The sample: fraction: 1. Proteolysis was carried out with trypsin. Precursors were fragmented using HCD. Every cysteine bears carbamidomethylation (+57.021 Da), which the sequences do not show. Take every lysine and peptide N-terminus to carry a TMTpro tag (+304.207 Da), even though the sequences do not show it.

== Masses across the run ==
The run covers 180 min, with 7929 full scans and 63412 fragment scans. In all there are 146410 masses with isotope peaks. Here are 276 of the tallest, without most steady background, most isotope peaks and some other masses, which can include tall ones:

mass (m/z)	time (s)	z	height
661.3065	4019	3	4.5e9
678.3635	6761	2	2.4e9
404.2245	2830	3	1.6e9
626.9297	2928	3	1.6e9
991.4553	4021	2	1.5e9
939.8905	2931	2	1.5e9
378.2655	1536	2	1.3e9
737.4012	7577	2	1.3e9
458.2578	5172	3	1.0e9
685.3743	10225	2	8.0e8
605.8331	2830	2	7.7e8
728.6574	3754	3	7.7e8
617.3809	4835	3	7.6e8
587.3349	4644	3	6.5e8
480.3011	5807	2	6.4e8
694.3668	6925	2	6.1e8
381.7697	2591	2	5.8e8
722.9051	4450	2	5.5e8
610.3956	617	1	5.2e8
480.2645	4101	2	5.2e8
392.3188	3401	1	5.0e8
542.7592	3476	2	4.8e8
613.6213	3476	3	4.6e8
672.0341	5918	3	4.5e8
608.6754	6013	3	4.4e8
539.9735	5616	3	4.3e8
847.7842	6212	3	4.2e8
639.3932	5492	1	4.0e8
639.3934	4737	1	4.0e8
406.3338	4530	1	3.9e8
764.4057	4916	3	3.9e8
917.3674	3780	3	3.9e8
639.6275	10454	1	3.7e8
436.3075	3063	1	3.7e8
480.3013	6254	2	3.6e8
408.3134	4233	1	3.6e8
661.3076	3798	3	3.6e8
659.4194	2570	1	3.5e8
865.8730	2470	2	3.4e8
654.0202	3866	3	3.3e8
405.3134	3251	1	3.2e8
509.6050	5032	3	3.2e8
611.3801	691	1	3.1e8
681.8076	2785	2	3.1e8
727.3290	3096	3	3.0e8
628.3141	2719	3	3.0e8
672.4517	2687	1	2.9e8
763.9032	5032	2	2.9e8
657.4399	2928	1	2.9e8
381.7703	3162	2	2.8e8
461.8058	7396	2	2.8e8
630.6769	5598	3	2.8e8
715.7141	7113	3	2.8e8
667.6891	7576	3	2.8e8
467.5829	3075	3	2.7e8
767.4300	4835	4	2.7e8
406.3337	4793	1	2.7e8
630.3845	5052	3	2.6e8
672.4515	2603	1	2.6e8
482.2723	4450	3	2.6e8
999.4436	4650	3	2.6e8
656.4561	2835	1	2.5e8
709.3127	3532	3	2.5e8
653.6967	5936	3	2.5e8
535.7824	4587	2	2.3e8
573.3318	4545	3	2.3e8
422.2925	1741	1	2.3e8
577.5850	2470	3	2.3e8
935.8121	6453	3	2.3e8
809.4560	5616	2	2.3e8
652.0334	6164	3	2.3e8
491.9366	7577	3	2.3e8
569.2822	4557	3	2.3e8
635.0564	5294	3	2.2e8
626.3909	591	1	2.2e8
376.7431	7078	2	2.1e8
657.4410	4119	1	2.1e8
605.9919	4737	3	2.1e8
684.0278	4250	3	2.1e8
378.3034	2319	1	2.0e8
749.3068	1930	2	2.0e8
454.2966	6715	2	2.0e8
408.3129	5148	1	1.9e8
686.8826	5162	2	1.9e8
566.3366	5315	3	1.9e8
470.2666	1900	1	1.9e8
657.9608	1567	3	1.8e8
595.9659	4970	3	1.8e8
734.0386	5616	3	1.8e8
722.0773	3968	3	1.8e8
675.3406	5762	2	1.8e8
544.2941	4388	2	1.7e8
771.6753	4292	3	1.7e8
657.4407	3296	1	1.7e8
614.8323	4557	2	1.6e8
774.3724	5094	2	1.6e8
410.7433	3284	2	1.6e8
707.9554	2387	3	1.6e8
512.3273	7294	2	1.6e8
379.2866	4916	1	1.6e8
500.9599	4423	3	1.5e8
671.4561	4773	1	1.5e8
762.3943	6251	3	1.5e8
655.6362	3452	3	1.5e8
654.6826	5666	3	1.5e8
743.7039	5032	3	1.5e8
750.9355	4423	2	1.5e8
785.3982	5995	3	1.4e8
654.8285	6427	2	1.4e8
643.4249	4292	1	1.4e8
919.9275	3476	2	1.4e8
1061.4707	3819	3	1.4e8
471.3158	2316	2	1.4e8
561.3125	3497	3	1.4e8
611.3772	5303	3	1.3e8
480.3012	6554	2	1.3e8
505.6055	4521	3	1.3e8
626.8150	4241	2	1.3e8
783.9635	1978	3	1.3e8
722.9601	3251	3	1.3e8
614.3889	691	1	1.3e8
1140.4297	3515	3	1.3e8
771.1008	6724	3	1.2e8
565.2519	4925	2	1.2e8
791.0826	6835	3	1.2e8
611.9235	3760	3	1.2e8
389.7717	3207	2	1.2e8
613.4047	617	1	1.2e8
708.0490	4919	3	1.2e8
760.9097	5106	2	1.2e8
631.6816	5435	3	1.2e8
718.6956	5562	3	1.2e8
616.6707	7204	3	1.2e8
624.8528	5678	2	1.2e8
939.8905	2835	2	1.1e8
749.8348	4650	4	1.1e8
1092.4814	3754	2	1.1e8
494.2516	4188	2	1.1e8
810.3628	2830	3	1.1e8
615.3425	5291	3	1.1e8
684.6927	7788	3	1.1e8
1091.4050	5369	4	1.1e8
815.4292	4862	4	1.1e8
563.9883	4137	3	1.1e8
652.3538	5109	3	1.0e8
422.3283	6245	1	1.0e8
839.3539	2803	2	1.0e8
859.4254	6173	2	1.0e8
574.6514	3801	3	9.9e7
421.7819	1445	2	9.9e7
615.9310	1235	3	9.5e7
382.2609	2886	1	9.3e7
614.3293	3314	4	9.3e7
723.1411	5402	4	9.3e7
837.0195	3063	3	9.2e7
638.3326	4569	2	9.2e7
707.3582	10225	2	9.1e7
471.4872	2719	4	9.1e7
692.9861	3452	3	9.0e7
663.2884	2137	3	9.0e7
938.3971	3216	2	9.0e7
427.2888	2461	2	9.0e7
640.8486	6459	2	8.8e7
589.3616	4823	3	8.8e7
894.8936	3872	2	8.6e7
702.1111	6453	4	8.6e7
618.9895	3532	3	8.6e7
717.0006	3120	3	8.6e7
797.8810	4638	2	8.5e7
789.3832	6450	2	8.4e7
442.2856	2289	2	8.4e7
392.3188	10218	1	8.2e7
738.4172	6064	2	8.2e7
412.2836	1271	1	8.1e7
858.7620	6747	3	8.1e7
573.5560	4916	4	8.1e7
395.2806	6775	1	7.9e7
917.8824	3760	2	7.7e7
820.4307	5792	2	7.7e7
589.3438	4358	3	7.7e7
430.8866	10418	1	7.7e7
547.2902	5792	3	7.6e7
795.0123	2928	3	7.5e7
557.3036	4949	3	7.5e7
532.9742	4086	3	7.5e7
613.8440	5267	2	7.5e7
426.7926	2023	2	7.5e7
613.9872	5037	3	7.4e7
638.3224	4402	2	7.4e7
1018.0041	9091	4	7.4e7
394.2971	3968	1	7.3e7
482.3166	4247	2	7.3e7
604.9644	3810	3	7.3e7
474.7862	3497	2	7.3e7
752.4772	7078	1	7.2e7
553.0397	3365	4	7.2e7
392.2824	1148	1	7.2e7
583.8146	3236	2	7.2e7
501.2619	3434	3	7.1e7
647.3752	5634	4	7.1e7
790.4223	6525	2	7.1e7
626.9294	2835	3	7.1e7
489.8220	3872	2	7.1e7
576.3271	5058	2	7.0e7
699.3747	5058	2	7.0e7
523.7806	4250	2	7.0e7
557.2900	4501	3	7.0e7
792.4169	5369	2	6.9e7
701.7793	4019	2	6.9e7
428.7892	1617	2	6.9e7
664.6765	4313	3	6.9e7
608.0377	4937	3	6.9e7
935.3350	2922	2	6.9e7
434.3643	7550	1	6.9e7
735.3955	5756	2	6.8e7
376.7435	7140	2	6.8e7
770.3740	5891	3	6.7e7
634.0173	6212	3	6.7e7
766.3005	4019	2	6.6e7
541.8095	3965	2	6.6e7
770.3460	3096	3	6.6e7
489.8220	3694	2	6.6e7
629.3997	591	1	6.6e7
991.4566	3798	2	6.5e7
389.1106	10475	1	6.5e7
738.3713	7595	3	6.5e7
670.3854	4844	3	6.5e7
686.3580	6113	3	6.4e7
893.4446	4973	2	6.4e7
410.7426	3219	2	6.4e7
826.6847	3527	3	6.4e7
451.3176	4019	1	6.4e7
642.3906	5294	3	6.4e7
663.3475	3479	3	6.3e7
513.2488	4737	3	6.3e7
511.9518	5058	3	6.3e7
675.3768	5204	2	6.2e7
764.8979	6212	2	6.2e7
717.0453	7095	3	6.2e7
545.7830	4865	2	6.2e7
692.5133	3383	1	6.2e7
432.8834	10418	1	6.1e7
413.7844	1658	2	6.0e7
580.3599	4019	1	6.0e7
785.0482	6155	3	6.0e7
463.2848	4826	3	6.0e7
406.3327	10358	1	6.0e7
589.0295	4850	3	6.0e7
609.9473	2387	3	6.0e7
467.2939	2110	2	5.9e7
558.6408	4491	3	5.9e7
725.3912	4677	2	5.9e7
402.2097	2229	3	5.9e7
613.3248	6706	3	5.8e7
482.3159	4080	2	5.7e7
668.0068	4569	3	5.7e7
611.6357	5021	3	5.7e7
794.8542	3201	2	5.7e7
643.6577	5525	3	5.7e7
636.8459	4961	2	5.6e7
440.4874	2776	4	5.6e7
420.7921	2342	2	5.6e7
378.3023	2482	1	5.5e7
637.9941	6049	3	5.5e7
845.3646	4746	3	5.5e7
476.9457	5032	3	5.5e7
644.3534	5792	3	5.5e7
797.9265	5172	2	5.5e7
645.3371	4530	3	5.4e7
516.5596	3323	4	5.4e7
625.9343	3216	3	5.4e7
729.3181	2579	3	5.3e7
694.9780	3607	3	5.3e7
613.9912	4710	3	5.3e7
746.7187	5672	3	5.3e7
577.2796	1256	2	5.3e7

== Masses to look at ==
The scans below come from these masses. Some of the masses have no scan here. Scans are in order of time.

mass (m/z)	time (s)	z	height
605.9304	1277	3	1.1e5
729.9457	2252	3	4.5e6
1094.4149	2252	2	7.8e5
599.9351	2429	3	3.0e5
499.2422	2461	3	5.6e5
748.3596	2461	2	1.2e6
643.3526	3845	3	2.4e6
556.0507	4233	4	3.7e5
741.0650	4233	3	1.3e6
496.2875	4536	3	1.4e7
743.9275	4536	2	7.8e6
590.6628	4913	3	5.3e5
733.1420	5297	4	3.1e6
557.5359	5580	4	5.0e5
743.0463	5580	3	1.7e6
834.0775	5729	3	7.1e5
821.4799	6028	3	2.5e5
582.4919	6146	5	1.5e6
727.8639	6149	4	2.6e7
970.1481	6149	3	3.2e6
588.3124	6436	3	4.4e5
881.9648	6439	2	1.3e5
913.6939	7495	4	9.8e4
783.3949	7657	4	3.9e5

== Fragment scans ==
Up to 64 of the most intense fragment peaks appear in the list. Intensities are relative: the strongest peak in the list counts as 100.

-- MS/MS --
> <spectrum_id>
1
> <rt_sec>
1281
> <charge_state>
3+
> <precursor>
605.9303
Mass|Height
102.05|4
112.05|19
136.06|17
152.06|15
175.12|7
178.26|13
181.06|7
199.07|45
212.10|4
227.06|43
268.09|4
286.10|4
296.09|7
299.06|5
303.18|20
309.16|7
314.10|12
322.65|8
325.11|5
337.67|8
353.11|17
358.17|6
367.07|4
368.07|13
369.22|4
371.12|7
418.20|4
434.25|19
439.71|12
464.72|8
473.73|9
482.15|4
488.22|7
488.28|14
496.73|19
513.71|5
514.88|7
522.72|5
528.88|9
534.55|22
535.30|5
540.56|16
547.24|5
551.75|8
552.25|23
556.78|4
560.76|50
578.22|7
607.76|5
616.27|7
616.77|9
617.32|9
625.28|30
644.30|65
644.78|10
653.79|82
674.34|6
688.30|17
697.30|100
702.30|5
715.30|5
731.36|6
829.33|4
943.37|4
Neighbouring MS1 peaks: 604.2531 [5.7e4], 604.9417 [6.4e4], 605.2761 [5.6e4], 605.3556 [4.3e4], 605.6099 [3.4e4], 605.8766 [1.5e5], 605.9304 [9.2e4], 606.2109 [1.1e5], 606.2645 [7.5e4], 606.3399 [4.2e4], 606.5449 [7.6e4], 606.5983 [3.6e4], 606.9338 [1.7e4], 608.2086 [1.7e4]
Best match: S[+79.9663]NEGGNTQPEDQR [probable]
Annotation:
E immonium 102.05
y1 175.12
y2 303.18
y5^2 322.65
y3 418.20
b2-H3PO4 488.28
y4 547.24
b3-H3PO4 617.32
y5 644.30
b4-H3PO4 674.34
b3 715.30
b5-H3PO4 731.36
b5 829.33
b6 943.37

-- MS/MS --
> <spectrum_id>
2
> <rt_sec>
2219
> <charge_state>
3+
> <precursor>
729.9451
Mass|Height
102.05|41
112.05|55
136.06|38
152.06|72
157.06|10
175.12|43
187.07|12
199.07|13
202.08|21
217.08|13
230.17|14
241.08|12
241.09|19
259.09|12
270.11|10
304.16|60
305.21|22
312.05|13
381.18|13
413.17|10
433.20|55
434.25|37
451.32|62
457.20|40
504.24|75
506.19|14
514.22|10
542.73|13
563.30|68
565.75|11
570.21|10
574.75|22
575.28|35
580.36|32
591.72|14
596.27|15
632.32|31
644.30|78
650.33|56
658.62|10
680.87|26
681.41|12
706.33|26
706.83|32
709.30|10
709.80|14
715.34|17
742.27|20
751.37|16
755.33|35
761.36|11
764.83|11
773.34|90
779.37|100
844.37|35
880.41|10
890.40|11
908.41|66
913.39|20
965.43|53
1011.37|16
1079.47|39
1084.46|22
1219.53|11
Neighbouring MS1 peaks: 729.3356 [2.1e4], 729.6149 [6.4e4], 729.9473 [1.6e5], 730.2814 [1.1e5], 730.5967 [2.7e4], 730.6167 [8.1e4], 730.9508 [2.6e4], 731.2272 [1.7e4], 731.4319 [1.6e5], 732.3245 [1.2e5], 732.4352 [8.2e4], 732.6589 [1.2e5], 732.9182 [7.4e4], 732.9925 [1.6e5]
Best match: EESEEGNS[+79.9663]AES[+79.9663]AAEER [secure]
Annotation:
E immonium 102.05
y1 175.12
int. EG 187.07
int. ES-H2O 199.07
int. ES 217.08
int. EE-H2O 241.08
int. EE 259.09
y2 304.16
intact tag 305.21
y3 433.20
b1 434.25
y4 504.24
y9-H3PO4^2 506.19
b2 563.30
y5 575.28
y11-H3PO4^2 591.72
b3-H2O 632.32
y6-H3PO4 644.30
b3 650.33
y6 742.27
a4 751.37
b4-H2O 761.36
y7-H3PO4 773.34
b4 779.37
y8-H3PO4 844.37
a5 880.41
b5-H2O 890.40
b5 908.41
b6 965.43
y9-H3PO4 1011.37
b7 1079.47
b9-H3PO4 1219.53

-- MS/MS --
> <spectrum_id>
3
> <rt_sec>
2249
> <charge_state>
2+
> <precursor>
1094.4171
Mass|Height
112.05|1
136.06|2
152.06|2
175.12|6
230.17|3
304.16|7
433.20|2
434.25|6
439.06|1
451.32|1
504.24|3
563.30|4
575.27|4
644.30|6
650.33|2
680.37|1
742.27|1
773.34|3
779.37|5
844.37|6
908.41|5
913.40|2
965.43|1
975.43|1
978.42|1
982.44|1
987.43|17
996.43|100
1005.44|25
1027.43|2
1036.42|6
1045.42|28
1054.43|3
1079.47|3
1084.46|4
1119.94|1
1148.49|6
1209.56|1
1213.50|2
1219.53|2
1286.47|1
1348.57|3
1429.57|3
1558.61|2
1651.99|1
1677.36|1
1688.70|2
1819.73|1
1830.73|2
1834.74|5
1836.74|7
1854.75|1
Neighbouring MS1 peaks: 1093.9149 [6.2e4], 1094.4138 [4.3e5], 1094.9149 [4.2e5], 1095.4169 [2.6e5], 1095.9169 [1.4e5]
Same neutral mass as scan 2, in a different charge state. Recurring here: scan 2's b6, b7, y1, y2, y3, y4, y5 and y6.
Best match: EESEEGNS[+79.9663]AES[+79.9663]AAEER [secure]
Annotation:
y1 175.12
y2 304.16
y3 433.20
b1 434.25
y4 504.24
b2 563.30
y5 575.27
y6-H3PO4 644.30
b3 650.33
y6 742.27
y7-H3PO4 773.34
b4 779.37
y8-H3PO4 844.37
b5 908.41
b6 965.43
p-H3PO4^2 1045.42
b7 1079.47
b8-H3PO4 1148.49
b9-H3PO4 1219.53
b10-H3PO4 1348.57

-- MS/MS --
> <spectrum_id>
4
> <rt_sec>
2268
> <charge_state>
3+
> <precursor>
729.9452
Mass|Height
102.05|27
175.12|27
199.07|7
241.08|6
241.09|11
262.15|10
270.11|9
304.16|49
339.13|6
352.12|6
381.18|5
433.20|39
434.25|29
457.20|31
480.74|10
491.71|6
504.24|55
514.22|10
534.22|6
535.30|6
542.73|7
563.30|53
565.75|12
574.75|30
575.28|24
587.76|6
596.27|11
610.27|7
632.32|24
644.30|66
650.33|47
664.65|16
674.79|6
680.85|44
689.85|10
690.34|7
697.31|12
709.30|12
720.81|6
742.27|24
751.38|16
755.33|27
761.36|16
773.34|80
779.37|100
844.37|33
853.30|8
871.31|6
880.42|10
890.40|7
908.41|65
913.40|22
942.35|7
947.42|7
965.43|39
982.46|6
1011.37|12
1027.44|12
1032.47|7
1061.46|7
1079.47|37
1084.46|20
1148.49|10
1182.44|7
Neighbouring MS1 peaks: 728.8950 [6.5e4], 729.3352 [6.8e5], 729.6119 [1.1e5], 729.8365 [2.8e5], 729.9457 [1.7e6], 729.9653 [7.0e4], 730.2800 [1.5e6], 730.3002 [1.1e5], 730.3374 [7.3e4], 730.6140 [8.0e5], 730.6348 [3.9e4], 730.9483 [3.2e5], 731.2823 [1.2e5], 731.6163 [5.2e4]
The same precursor as scan 2. The peaks in common include that scan's b6, b7, y1, y2, y3, y4, y5 and y6.
Best match: EESEEGNS[+79.9663]AES[+79.9663]AAEER [secure]
Annotation:
E immonium 102.05
y1 175.12
y2 304.16
y3 433.20
b1 434.25
y4 504.24
a2 535.30
b2 563.30
y5 575.28
b3-H2O 632.32
y6-H3PO4 644.30
b3 650.33
y6 742.27
a4 751.38
b4-H2O 761.36
y7-H3PO4 773.34
b4 779.37
y8-H3PO4 844.37
y7-H2O 853.30
y7 871.31
a5 880.42
b5-H2O 890.40
b5 908.41
y8 942.35
b6-H2O 947.42
b6 965.43
y9-H3PO4 1011.37
b7-H2O 1061.46
b7 1079.47
b8-H3PO4 1148.49
y11-H3PO4 1182.44

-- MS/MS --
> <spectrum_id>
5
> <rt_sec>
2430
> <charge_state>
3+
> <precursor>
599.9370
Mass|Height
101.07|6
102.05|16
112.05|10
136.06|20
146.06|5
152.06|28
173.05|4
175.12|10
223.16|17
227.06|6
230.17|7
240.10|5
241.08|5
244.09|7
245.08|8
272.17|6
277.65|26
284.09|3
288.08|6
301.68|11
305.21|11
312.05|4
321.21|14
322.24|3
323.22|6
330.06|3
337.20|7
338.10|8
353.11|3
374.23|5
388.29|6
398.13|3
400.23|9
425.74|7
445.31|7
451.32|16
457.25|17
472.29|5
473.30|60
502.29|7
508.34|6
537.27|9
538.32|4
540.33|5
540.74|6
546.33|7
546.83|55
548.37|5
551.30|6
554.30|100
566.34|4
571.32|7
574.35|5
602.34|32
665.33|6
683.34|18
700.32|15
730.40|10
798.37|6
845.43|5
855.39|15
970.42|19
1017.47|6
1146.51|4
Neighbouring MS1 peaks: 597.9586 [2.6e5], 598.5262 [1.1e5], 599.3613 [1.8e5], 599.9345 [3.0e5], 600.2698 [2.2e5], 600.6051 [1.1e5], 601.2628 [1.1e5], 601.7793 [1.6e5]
Best match: S[+79.9663]VEQDGDEPGPQR [secure]
Annotation:
Q immonium 101.07
E immonium 102.05
int. DG 173.05
y1 175.12
int. DE-H2O 227.06
int. QD 244.09
int. DE 245.08
y5^2 277.65
int. DGD 288.08
intact tag 305.21
y3 400.23
y4 457.25
b2-H3PO4 473.30
y5-NH3 537.27
y10-H2O^2 540.74
y5 554.30
b3-H3PO4 602.34
y6-H2O 665.33
y6 683.34
b3 700.32
b4-H3PO4 730.40
y7 798.37
b5-H3PO4 845.43
y8 855.39
y9 970.42
b7-H3PO4 1017.47
b8-H3PO4 1146.51

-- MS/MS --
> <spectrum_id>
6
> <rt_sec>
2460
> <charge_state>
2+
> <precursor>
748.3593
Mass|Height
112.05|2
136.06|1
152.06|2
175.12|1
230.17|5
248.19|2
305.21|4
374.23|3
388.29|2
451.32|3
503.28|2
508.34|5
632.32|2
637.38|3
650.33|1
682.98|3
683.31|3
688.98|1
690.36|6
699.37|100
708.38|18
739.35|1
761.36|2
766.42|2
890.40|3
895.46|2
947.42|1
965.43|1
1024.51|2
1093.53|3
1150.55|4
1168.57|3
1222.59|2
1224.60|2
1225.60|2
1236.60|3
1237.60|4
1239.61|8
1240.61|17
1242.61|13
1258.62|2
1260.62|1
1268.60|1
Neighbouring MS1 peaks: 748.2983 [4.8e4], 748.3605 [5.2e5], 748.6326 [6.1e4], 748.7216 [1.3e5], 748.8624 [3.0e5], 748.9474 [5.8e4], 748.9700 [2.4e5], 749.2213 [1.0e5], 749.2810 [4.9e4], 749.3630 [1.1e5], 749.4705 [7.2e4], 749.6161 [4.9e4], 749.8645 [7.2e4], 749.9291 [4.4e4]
Best match: S[+79.9663]EEEEGK [secure]
Annotation:
intact tag 305.21
y1 451.32
b2-H3PO4 503.28
y2 508.34
b3-H3PO4 632.32
y3 637.38
p-H3PO4^2 699.37
p-H2O^2 739.35
b4-H3PO4 761.36
y4 766.42
b5-H3PO4 890.40
y5 895.46
b6-H3PO4 947.42
y6 1024.51

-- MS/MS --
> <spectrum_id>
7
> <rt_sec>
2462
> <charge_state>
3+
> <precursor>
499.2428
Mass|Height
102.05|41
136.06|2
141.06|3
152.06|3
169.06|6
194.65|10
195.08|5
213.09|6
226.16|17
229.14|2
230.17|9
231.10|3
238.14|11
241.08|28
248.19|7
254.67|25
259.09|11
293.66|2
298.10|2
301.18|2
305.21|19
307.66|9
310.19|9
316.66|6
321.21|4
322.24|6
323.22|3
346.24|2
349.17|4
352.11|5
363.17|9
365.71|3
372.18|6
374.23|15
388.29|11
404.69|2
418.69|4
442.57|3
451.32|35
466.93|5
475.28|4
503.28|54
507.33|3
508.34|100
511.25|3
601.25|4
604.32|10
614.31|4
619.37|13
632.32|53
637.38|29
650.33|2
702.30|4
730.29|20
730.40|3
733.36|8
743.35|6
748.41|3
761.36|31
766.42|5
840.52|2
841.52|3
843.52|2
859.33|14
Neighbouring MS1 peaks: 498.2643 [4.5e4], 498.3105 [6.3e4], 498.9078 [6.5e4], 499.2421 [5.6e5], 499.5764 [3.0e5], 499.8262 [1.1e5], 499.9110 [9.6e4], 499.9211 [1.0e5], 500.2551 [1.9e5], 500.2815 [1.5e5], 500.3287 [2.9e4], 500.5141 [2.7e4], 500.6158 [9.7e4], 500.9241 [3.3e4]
Same neutral mass as scan 6, at another charge and at about the same time. Recurring here: that scan's y1, y2, y3 and y4.
Best match: S[+79.9663]EEEEGK [secure]
Annotation:
E immonium 102.05
y1^2 226.16
int. EE-CO 231.10
int. EE-H2O 241.08
y2^2 254.67
int. EE 259.09
intact tag 305.21
y3-H2O^2 310.19
y1 451.32
b2-H3PO4 503.28
y2 508.34
b2 601.25
y3-H2O 619.37
b3-H3PO4 632.32
y3 637.38
a3 702.30
b3 730.29
y4-H2O 748.41
b4-H3PO4 761.36
y4 766.42
b4 859.33

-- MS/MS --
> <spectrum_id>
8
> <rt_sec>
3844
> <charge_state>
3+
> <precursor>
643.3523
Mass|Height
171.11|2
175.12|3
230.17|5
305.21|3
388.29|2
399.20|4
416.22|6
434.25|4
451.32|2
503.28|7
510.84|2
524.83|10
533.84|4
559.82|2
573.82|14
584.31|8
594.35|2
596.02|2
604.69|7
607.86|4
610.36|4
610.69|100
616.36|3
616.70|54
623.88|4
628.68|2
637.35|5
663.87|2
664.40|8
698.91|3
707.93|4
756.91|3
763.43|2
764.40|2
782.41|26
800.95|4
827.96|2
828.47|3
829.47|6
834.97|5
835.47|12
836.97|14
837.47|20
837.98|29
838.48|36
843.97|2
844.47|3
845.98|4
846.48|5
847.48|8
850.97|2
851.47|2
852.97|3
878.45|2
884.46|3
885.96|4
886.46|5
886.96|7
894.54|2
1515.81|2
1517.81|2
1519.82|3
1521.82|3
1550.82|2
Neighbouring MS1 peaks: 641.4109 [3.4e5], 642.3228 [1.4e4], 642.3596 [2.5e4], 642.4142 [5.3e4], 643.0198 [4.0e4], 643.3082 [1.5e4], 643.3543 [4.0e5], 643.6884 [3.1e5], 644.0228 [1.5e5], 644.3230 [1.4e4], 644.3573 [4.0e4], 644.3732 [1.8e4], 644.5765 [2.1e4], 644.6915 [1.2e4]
Best match: ES[+79.9663]LKPTPAPGSR [secure]
Annotation:
y1 175.12
intact tag 305.21
y4-NH3 399.20
y4 416.22
b1 434.25
b2-H3PO4 503.28
b4-H3PO4^2 524.83
b4^2 573.82
y6 584.31
y9^2 607.86
p-H3PO4^3 610.69
b3-H3PO4 616.36
b6-H3PO4^2 623.88
p-H2O^3 637.35
b6-H2O^2 663.87
y10^2 664.40
y11-H3PO4^2 698.91
b8-H3PO4^2 707.93
b8^2 756.91
y8-H2O 764.40
y8 782.41

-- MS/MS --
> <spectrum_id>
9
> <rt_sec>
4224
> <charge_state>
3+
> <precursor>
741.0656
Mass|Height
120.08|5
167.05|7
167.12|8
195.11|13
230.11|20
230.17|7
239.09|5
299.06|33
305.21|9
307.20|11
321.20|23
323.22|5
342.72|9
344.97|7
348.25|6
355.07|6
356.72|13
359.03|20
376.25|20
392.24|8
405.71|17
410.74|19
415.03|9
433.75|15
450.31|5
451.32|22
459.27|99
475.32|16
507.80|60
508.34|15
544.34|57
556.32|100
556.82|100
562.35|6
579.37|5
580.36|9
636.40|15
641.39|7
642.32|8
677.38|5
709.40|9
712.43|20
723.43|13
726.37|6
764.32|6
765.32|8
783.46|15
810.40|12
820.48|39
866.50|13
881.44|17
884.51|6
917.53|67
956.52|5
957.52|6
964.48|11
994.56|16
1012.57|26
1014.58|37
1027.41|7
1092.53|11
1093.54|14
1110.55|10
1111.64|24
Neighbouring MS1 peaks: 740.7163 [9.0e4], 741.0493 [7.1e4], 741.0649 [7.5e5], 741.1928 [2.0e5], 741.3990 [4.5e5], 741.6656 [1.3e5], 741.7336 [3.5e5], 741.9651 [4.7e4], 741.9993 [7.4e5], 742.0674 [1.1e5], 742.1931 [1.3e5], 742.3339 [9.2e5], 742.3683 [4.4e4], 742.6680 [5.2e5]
Best match: AVS[+79.9663]PAATQPPPPSGAGK [secure]
Annotation:
int. PP-CO 167.12
int. PP 195.11
int. TQ 230.11
intact tag 305.21
a1 348.25
b1 376.25
y6^2 410.74
y1 451.32
y7^2 459.27
b2 475.32
y8^2 507.80
y2 508.34
b3-H3PO4 544.34
y9^2 556.32
y9^2+i 556.82
y3-NH3 562.35
y3 579.37
y4 636.40
b4-H3PO4 641.39
b3 642.32
b5-H3PO4 712.43
y5 723.43
b6-H3PO4 783.46
b5 810.40
y6 820.48
b6 881.44
b7-H3PO4 884.51
y7 917.53
b7-H2O 964.48
b8-H3PO4 1012.57
y8 1014.58
b8-H2O 1092.53
b8-H2O+i 1093.54
b8 1110.55
y9 1111.64

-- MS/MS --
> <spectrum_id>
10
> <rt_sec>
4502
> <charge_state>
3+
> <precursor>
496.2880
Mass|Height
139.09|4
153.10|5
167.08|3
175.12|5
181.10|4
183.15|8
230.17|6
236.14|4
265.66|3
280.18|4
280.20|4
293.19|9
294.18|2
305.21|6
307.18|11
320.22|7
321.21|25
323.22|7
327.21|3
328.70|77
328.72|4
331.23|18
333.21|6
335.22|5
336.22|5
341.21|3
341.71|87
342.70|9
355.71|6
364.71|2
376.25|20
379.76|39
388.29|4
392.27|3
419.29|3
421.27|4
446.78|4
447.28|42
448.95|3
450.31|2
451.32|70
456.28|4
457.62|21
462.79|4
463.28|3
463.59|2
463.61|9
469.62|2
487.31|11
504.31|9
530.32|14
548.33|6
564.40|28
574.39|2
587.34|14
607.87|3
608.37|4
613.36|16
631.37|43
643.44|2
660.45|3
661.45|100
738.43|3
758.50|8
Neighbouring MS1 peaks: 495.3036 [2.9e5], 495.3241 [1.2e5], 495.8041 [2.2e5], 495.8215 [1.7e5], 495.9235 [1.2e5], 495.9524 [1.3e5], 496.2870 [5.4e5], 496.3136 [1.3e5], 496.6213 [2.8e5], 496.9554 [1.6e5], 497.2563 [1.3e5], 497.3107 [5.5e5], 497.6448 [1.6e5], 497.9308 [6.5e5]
Best match: AATT[+79.9663]PPIK [secure]
Annotation:
intact tag 305.21
y3^2 331.23
b1 376.25
y4^2 379.76
a2 419.29
y5-H3PO4^2 421.27
y1 451.32
b3-H2O 530.32
b3 548.33
y2 564.40
b4-H3PO4 631.37
y3-H2O 643.44
y3 661.45
y4 758.50

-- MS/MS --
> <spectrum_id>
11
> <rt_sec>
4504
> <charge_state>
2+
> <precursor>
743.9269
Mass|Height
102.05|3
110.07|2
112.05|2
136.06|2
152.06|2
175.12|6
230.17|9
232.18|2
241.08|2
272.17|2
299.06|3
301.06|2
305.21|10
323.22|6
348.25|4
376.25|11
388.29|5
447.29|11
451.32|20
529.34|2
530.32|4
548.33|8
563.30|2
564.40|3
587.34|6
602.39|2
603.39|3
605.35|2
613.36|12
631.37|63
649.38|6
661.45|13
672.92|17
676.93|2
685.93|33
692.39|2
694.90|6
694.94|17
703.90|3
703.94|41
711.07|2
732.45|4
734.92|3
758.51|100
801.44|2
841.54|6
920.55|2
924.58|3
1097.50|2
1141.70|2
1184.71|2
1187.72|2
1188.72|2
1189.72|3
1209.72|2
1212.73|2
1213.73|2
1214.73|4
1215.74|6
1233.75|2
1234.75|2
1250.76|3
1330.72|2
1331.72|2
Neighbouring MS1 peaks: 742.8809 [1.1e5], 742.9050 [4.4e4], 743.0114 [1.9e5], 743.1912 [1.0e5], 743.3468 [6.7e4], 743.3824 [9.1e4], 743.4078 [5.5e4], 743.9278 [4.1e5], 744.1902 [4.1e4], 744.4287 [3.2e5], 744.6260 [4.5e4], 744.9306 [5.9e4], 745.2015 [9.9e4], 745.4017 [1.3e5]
Same neutral mass as scan 10, in a different charge state and at about the same time. The peaks in common include scan 10's b1, b3, y1, y2, y3 and y4.
Best match: AATT[+79.9663]PPIK [secure]
Annotation:
intact tag 305.21
a1 348.25
b1 376.25
b2 447.29
y1 451.32
b3-H2O 530.32
b3 548.33
y2 564.40
b4-H3PO4 631.37
y3 661.45
p-H3PO4^2 694.94
p-H2O^2 734.92
y4 758.51
y5-H3PO4 841.54

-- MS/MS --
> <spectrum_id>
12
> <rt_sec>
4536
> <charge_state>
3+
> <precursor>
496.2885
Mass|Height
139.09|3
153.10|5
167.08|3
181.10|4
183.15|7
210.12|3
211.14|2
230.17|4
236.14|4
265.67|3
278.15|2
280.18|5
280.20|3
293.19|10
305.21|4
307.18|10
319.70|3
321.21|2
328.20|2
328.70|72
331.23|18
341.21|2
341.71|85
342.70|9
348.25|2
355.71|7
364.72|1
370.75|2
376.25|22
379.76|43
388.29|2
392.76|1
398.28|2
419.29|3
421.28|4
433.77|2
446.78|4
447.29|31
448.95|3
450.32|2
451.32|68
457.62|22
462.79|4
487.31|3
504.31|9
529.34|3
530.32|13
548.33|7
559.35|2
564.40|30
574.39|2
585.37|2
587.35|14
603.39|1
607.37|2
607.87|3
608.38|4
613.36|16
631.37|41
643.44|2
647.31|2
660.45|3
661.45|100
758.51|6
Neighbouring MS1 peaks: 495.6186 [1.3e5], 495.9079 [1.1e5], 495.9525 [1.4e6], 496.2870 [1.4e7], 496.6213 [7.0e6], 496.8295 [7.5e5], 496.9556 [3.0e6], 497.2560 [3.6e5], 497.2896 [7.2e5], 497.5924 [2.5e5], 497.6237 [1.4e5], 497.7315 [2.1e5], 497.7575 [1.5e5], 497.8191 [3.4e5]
The same precursor as scan 10. Shared peaks include scan 10's b1, b3, y1, y2, y3, y3^2, y4 and y4^2.
Best match: AATT[+79.9663]PPIK [secure]
Annotation:
int. PI-CO 183.15
int. PI 211.14
intact tag 305.21
y3^2 331.23
a1 348.25
b1 376.25
y4^2 379.76
a2 419.29
y5-H3PO4^2 421.28
b2 447.29
y1 451.32
b3-H2O 530.32
b3 548.33
y2 564.40
b4-H3PO4 631.37
y3-H2O 643.44
y3 661.45
y4 758.51

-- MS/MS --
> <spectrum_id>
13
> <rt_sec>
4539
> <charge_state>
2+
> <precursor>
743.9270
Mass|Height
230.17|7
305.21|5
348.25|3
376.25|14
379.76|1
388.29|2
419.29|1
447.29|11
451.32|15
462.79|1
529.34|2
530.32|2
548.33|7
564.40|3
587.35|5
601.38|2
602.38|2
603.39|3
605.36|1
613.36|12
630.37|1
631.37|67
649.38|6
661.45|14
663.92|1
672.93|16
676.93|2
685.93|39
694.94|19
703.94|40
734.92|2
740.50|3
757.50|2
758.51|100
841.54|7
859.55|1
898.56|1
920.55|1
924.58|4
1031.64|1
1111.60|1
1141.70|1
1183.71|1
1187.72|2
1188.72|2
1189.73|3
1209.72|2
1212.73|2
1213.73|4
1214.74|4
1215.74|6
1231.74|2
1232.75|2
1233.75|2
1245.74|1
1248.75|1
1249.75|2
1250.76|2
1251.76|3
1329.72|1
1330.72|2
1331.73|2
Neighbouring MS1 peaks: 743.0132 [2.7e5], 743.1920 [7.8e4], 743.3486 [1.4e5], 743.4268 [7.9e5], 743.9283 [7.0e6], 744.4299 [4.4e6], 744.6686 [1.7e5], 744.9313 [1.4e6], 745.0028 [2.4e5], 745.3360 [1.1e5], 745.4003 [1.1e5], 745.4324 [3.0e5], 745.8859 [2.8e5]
Same precursor as scan 11. Recurring here: scan 11's b1, b2, b3, y1, y2, y3 and y4.
Best match: AATT[+79.9663]PPIK [secure]
Annotation:
intact tag 305.21
a1 348.25
b1 376.25
y4^2 379.76
a2 419.29
b2 447.29
y1 451.32
b3-H2O 530.32
b3 548.33
y2 564.40
b4-H3PO4 631.37
y3 661.45
p-H3PO4^2 694.94
p-H2O^2 734.92
y4-H2O 740.50
y4 758.51
y5-H3PO4 841.54
y7 1111.60

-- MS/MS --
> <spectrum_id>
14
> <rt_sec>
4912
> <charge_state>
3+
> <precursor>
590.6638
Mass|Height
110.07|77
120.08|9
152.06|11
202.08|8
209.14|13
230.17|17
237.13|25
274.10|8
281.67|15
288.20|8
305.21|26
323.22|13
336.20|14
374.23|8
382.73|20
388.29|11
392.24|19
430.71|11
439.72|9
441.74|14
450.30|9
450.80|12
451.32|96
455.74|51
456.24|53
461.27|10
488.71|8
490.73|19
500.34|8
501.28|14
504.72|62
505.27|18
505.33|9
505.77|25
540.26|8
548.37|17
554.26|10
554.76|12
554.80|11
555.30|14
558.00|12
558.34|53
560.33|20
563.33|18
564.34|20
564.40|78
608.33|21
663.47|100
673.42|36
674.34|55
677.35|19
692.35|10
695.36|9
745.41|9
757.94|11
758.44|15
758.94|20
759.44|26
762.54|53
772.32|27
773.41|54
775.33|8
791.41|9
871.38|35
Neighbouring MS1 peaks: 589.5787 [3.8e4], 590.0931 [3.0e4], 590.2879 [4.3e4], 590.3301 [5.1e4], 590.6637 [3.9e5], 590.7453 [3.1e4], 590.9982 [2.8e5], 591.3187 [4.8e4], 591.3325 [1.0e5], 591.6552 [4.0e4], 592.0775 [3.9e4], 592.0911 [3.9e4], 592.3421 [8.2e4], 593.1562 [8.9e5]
Best match: S[+79.9663]GQDVHVVLK [secure]
Annotation:
H immonium 110.07
int. VH-CO 209.14
int. VH 237.13
intact tag 305.21
int. VHV 336.20
y5^2 450.30
y1 451.32
b6-H3PO4^2 455.74
b6-H3PO4^2+i 456.24
b6^2 504.72
b7-H3PO4^2 505.27
b7^2 554.26
b7^2+i 554.76
b8-H3PO4^2 554.80
b8-H3PO4^2+i 555.30
p-H3PO4^3 558.00
y2 564.40
y3 663.47
b4-H3PO4 674.34
y4 762.54
b4 772.32
b5-H3PO4 773.41
b5 871.38

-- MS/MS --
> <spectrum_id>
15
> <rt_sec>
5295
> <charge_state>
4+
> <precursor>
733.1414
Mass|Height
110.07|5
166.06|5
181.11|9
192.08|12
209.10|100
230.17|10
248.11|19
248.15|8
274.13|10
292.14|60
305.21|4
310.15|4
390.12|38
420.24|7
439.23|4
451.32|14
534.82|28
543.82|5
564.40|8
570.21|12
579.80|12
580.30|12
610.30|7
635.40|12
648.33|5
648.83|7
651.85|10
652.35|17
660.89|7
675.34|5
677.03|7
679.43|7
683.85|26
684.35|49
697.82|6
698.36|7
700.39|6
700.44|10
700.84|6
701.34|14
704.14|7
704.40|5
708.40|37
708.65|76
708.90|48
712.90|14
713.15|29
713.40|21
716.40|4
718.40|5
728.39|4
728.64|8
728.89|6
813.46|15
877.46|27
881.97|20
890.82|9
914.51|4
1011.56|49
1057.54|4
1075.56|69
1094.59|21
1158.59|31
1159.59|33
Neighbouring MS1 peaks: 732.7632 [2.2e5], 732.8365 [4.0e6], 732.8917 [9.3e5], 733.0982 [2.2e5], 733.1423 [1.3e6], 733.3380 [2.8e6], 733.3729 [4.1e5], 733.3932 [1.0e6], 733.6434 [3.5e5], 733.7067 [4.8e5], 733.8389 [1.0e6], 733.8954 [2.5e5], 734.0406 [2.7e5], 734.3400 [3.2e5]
Best match: DKFS[+79.9663]PTQDRPESSTVLK isolated at M+2 [uncertain] or DKFSPT[+79.9663]Q[+0.9840]DRPESSTVLK isolated at M+1 [outside chance]
Annotation (top candidate):
intact tag 305.21
b1 420.24
y1 451.32
b4-H3PO4^2 534.82
y2 564.40
y9^2 660.89
y10^2 718.40
p-NH3^4 728.39
p-NH3^4+i 728.64
p-NH3^4+2i 728.89

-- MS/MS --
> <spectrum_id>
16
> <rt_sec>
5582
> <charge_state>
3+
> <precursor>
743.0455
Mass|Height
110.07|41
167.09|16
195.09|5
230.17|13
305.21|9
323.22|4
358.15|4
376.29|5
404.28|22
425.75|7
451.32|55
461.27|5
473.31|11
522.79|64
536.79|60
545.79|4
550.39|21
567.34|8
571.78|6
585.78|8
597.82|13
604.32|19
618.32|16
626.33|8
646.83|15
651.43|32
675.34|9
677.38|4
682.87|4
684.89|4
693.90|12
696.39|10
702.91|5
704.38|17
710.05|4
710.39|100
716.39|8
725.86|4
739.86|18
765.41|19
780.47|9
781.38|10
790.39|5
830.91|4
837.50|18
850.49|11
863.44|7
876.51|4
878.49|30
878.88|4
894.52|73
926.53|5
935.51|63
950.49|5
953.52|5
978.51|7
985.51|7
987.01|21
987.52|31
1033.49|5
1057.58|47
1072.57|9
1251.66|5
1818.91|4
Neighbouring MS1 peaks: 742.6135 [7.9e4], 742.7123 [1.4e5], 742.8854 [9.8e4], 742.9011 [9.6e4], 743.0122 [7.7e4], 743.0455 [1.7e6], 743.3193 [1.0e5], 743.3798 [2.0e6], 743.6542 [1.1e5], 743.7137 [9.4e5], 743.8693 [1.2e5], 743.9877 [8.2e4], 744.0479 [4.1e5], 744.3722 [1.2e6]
Best match: VYES[+79.9663]IGHYGGETVK [secure]
Annotation:
H immonium 110.07
int. GH-CO 167.09
int. GH 195.09
intact tag 305.21
int. GHY 358.15
a1 376.29
b1 404.28
y1 451.32
b7-H3PO4^2 536.79
y2 550.39
b2 567.34
b7^2 585.78
y8^2 597.82
b8-H3PO4^2 618.32
y9^2 626.33
b9-H3PO4^2 646.83
y3 651.43
b10-H3PO4^2 675.34
y10^2 682.87
b3 696.39
p-H3PO4^3 710.39
b11-H3PO4^2 739.86
b4-H3PO4 765.41
y4 780.47
b12-H3PO4^2 790.39
y5 837.50
y13-H3PO4^2 863.44
y6-H2O 876.51
b5-H3PO4 878.49
y6 894.52
b6-H3PO4 935.51
b6 1033.49
y7 1057.58
b7-H3PO4 1072.57
y9 1251.66

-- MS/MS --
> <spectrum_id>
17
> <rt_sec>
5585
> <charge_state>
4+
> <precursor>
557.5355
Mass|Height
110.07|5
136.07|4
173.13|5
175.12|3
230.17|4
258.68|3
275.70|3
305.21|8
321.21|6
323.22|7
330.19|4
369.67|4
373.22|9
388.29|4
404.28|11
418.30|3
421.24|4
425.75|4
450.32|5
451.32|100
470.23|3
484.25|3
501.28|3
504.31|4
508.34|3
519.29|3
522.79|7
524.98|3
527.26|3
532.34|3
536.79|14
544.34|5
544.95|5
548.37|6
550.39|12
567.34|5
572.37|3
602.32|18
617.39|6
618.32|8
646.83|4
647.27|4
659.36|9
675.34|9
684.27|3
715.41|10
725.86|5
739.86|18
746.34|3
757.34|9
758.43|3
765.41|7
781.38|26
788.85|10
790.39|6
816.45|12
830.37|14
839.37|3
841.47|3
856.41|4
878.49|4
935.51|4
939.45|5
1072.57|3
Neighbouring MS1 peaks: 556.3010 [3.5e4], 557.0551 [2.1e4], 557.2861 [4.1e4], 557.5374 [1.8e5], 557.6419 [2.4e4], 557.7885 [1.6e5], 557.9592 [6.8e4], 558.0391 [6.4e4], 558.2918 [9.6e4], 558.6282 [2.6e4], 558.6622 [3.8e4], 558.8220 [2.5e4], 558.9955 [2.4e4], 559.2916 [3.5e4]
The same neutral mass as scan 16, at another charge and at about the same time. Recurring here: scan 16's b1, b2, y1 and y2.
Best match: VYES[+79.9663]IGHYGGETVK [probable]
Annotation:
H immonium 110.07
Y immonium 136.07
y2^2 275.70
intact tag 305.21
b1 404.28
y1 451.32
b7-H3PO4^2 536.79
y2 550.39
b2 567.34
b8-H3PO4^2 618.32
b9-H3PO4^2 646.83
b10-H3PO4^2 675.34
b11-H3PO4^2 739.86
b4-H3PO4 765.41
b11^2 788.85
b12-H3PO4^2 790.39
b12-H2O^2 830.37
b12^2 839.37
b5-H3PO4 878.49
b6-H3PO4 935.51
b7-H3PO4 1072.57

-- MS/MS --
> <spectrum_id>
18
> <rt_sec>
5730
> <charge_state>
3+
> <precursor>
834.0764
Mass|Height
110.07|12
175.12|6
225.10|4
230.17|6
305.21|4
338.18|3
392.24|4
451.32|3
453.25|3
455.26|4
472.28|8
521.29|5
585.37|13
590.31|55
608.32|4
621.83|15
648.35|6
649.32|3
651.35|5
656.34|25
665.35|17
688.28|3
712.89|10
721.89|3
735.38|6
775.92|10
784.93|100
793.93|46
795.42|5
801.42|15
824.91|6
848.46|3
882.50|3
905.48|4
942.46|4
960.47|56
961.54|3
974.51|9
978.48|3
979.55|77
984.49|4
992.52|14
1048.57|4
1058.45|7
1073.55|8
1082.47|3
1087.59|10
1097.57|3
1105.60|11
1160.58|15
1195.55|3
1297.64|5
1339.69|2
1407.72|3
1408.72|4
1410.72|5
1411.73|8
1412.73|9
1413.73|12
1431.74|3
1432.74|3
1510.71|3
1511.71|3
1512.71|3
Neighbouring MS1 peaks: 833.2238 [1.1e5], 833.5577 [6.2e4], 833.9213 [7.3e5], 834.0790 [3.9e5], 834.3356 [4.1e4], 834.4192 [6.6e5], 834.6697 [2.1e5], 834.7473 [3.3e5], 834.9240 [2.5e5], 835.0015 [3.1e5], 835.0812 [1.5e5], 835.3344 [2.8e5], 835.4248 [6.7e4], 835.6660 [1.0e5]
Best match: EVDSLGSIHSIPSTS[+79.9663]VSTGSR [outside chance] or EVDSLGSIHSIPSTSVS[+79.9663]TGSR [outside chance] or EVDSLGSIHSIPST[+79.9663]SVSTGSR [outside chance] or EVDSLGSIHSIPS[+79.9663]TSVSTGSR [outside chance]
The doubt is over which residue is modified.
Annotation (top candidate):
H immonium 110.07
y1 175.12
intact tag 305.21
int. SIH 338.18
b9^2 621.83
b3 648.35
y13-H3PO4^2 649.32
b10-H2O^2 656.34
b10^2 665.35
b11-H2O^2 712.89
b11^2 721.89
b4 735.38
p-H3PO4^3 801.42
b5 848.46
b6 905.48
y10-H3PO4 960.47
b7-H2O 974.51
b7 992.52
y10 1058.45
y11-H3PO4 1073.55
b8-H2O 1087.59
b8 1105.60
y12-H3PO4 1160.58
y13-H3PO4 1297.64
y14-H3PO4 1410.72

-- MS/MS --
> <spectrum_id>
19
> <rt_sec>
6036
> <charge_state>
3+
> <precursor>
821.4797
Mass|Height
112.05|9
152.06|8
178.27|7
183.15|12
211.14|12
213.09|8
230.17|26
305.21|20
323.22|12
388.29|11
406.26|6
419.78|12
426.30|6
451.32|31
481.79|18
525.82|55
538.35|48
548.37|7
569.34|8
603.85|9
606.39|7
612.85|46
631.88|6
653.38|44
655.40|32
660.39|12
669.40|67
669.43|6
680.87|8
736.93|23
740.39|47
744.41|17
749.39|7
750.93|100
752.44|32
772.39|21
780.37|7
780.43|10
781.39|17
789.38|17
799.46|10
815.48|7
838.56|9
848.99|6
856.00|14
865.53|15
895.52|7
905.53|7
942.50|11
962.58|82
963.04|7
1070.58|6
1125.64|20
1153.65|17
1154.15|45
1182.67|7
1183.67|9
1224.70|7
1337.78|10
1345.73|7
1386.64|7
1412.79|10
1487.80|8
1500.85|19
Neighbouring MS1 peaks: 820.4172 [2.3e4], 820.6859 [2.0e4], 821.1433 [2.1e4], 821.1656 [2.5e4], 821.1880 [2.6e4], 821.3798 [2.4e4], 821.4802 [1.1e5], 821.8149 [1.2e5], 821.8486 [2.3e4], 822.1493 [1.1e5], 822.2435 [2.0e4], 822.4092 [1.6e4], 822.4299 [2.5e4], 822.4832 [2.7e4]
Best match: TKPDSSIYPLVDSK [secure]
Annotation:
int. PL-CO 183.15
int. PL 211.14
int. PD 213.09
intact tag 305.21
b1 406.26
b2^2 419.78
y1 451.32
y6^2 481.79
b4^2 525.82
y2 538.35
b5^2 569.34
b6-H2O^2 603.85
b6^2 612.85
y3 653.38
b7-H2O^2 660.39
b7^2 669.40
b8^2 750.93
y4 752.44
b9^2 799.46
p-H2O^3 815.48
b2 838.56
b10^2 856.00
y5 865.53
b11^2 905.53
y6 962.58
b12^2 963.04
y7 1125.64
b6 1224.70
b7 1337.78
y10 1412.79
b8 1500.85

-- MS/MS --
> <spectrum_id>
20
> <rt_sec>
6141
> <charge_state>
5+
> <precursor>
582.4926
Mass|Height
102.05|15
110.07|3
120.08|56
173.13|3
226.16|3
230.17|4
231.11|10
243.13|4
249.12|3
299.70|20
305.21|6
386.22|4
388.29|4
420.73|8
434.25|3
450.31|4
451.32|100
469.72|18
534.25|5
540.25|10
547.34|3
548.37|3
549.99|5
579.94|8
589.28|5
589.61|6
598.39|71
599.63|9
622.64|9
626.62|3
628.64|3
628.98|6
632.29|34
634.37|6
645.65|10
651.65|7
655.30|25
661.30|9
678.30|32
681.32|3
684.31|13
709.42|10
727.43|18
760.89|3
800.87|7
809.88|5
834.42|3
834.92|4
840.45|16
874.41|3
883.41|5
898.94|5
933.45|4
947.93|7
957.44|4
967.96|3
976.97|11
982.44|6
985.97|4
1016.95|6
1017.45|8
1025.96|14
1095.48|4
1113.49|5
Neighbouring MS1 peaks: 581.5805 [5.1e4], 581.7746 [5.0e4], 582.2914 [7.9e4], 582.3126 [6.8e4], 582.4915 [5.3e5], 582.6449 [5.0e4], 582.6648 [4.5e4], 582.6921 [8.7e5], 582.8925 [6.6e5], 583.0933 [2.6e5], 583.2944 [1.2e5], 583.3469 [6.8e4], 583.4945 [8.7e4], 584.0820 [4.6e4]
Best match: ELSHS[+79.9663]PPRENSFESSLEFK [secure]
Annotation:
E immonium 102.05
H immonium 110.07
F immonium 120.08
y1^2 226.16
int. LE 243.13
y2^2 299.70
intact tag 305.21
b4^2 386.22
b5-H3PO4^2 420.73
b1 434.25
y1 451.32
b5^2 469.72
b11^3 540.25
b2 547.34
b12^3 589.28
b12^3+i 589.61
y2 598.39
b13^3 632.29
b3 634.37
b14^3 661.30
y3-H2O 709.42
y3 727.43
b11-H3PO4^2 760.89
b11-H2O^2 800.87
b11^2 809.88
b12-H3PO4^2 834.42
b12-H3PO4^2+i 834.92
b5-H3PO4 840.45
b12-H2O^2 874.41
b12^2 883.41
b13-H3PO4^2 898.94
b13^2 947.93
b14-H2O^2 982.44
b15-H3PO4^2 985.97
b15-H2O^2 1025.96

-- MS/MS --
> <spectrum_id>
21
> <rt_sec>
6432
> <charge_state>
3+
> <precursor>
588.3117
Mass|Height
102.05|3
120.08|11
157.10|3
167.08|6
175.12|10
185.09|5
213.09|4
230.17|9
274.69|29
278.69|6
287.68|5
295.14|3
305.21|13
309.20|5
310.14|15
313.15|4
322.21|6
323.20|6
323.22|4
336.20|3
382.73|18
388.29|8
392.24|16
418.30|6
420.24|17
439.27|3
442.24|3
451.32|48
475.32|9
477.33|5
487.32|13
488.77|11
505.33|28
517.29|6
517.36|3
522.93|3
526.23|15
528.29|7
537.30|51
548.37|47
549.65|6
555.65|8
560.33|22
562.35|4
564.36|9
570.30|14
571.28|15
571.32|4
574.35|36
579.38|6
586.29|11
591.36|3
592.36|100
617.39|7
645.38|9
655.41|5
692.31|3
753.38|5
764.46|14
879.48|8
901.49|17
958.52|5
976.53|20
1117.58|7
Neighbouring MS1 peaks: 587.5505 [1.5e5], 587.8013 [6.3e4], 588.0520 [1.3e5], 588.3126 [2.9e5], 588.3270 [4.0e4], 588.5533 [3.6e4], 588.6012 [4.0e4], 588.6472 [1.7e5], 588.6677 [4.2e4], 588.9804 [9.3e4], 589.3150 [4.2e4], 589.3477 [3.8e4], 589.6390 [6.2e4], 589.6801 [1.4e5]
Best match: SISPPDFS[+79.9663]PK [secure]
Annotation:
F immonium 120.08
int. SP-CO 157.10
int. SP-H2O 167.08
int. SP 185.09
int. PD 213.09
y2^2 274.69
intact tag 305.21
y3-H3PO4^2 309.20
int. PPD 310.14
y4-H3PO4^2 382.73
b1 392.24
y1 451.32
a2 477.33
b2-H2O 487.32
y6-H3PO4^2 488.77
b2 505.33
y7-H3PO4^2 537.30
y2 548.37
p-H3PO4^3 555.65
a3 564.36
b3-H2O 574.35
y7^2 586.29
b3 592.36
y3-H3PO4 617.39
y4-H3PO4 764.46
y5-H3PO4 879.48
b6 901.49
y6-H3PO4 976.53
b8-H3PO4 1117.58

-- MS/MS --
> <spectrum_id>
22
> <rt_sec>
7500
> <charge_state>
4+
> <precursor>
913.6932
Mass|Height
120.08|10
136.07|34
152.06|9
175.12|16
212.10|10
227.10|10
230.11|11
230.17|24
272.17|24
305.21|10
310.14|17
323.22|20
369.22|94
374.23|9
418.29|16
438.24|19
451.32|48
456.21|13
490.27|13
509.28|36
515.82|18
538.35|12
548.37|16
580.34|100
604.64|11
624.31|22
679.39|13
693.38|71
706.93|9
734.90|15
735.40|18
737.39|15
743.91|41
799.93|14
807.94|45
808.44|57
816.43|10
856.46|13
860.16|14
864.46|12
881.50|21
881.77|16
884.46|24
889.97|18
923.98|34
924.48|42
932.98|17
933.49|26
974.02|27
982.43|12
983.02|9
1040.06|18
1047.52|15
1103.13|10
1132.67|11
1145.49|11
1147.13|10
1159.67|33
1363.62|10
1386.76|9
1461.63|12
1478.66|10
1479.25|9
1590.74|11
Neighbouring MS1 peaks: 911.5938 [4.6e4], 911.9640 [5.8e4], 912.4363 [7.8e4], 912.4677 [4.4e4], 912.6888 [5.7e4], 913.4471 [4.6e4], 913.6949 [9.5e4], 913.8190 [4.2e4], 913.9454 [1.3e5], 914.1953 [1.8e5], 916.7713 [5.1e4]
Best match: RVVANVSEPETQYSVLNSNDYFIDAS[+79.9663]PPR [secure]
Annotation:
F immonium 120.08
Y immonium 136.07
y1 175.12
int. TQ-H2O 212.10
int. EP 227.10
int. TQ 230.11
y2 272.17
intact tag 305.21
y3 369.22
y4-H3PO4 438.24
int. PETQ 456.21
y5-H3PO4 509.28
b7^2 515.82
b8^2 580.34
y6-H3PO4 624.31
b10^2 693.38
b11-H2O^2 734.90
b11-H2O^2+i 735.40
y7-H3PO4 737.39
b11^2 743.91
b12^2 807.94
b12^2+i 808.44
y8-H3PO4 884.46
b14-H2O^2 923.98
b14-H2O^2+i 924.48
b14^2 932.98
b14^2+i 933.49
y8 982.43
y9-H3PO4 1047.52
y9 1145.49
b8 1159.67
y12-H3PO4 1363.62
y25^2 1461.63
y14-H3PO4 1590.74

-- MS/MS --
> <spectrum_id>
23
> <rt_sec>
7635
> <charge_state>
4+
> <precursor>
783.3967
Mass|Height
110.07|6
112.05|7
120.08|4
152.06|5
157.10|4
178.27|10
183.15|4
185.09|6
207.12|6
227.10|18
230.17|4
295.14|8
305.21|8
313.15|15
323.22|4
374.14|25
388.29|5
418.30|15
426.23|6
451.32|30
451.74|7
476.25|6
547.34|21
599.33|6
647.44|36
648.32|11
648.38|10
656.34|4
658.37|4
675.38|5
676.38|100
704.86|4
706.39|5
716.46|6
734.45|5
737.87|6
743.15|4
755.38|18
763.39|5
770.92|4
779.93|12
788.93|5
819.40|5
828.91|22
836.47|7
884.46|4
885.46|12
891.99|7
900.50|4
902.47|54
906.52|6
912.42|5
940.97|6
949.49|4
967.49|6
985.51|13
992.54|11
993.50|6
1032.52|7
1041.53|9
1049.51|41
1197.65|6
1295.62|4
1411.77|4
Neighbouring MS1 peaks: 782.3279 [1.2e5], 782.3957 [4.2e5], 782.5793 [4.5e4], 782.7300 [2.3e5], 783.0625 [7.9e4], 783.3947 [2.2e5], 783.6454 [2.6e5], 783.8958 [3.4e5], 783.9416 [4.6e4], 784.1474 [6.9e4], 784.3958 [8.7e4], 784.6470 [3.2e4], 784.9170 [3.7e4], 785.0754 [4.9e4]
Best match: LEEPEM[+15.9949]PSQLFTLGASEHS[+79.9663]PVK [secure]
Annotation:
H immonium 110.07
F immonium 120.08
int. PS-CO 157.10
int. PS 185.09
int. EP 227.10
int. PSQ-H2O 295.14
intact tag 305.21
int. PSQ 313.15
int. PEM[+15.9949] 374.14
b1 418.30
int. PSQL 426.23
y1 451.32
y5^2 476.25
b2 547.34
y9-H3PO4^2 599.33
y3 647.44
y9^2 648.32
a3 648.38
b3-H2O 658.37
b3 676.38
y10^2 704.86
y11-H3PO4^2 706.39
y4-H3PO4 716.46
y11^2 755.38
y12-H3PO4^2 779.93
y12^2 828.91
y13-H3PO4^2 836.47
b5-H2O 884.46
y13^2 885.46
y14-H3PO4^2 900.50
b5 902.47
y14-NH3^2 940.97
y14^2 949.49
b6-CH4SO 985.51
y16-H3PO4^2 992.54
y16-H2O^2 1032.52
y16^2 1041.53
b6 1049.51
y9-H3PO4 1197.65
y9 1295.62
y11-H3PO4 1411.77

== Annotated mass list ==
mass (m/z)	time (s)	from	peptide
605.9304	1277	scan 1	S[+79.9663]NEGGNTQPEDQR
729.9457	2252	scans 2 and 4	EESEEGNS[+79.9663]AES[+79.9663]AAEER
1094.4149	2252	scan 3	EESEEGNS[+79.9663]AES[+79.9663]AAEER
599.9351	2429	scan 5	S[+79.9663]VEQDGDEPGPQR
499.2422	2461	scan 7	S[+79.9663]EEEEGK
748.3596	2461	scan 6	S[+79.9663]EEEEGK
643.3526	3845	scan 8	ES[+79.9663]LKPTPAPGSR
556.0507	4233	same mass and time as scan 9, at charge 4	AVS[+79.9663]PAATQPPPPSGAGK
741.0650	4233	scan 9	AVS[+79.9663]PAATQPPPPSGAGK
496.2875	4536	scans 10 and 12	AATT[+79.9663]PPIK
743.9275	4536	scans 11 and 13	AATT[+79.9663]PPIK
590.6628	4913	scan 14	S[+79.9663]GQDVHVVLK
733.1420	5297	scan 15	DKFS[+79.9663]PTQDRPESSTVLK isolated at M+2 (only a guess)
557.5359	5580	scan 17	VYES[+79.9663]IGHYGGETVK
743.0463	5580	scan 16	VYES[+79.9663]IGHYGGETVK
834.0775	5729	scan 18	EVDSLGSIHSIPSTS[+79.9663]VSTGSR (only a guess)
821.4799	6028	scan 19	TKPDSSIYPLVDSK
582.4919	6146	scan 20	ELSHS[+79.9663]PPRENSFESSLEFK
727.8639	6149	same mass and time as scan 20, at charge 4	ELSHS[+79.9663]PPRENSFESSLEFK
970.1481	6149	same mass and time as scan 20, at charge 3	ELSHS[+79.9663]PPRENSFESSLEFK
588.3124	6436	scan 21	SISPPDFS[+79.9663]PK
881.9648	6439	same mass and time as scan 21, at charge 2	SISPPDFS[+79.9663]PK
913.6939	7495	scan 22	RVVANVSEPETQYSVLNSNDYFIDAS[+79.9663]PPR
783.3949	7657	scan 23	LEEPEM[+15.9949]PSQLFTLGASEHS[+79.9663]PVK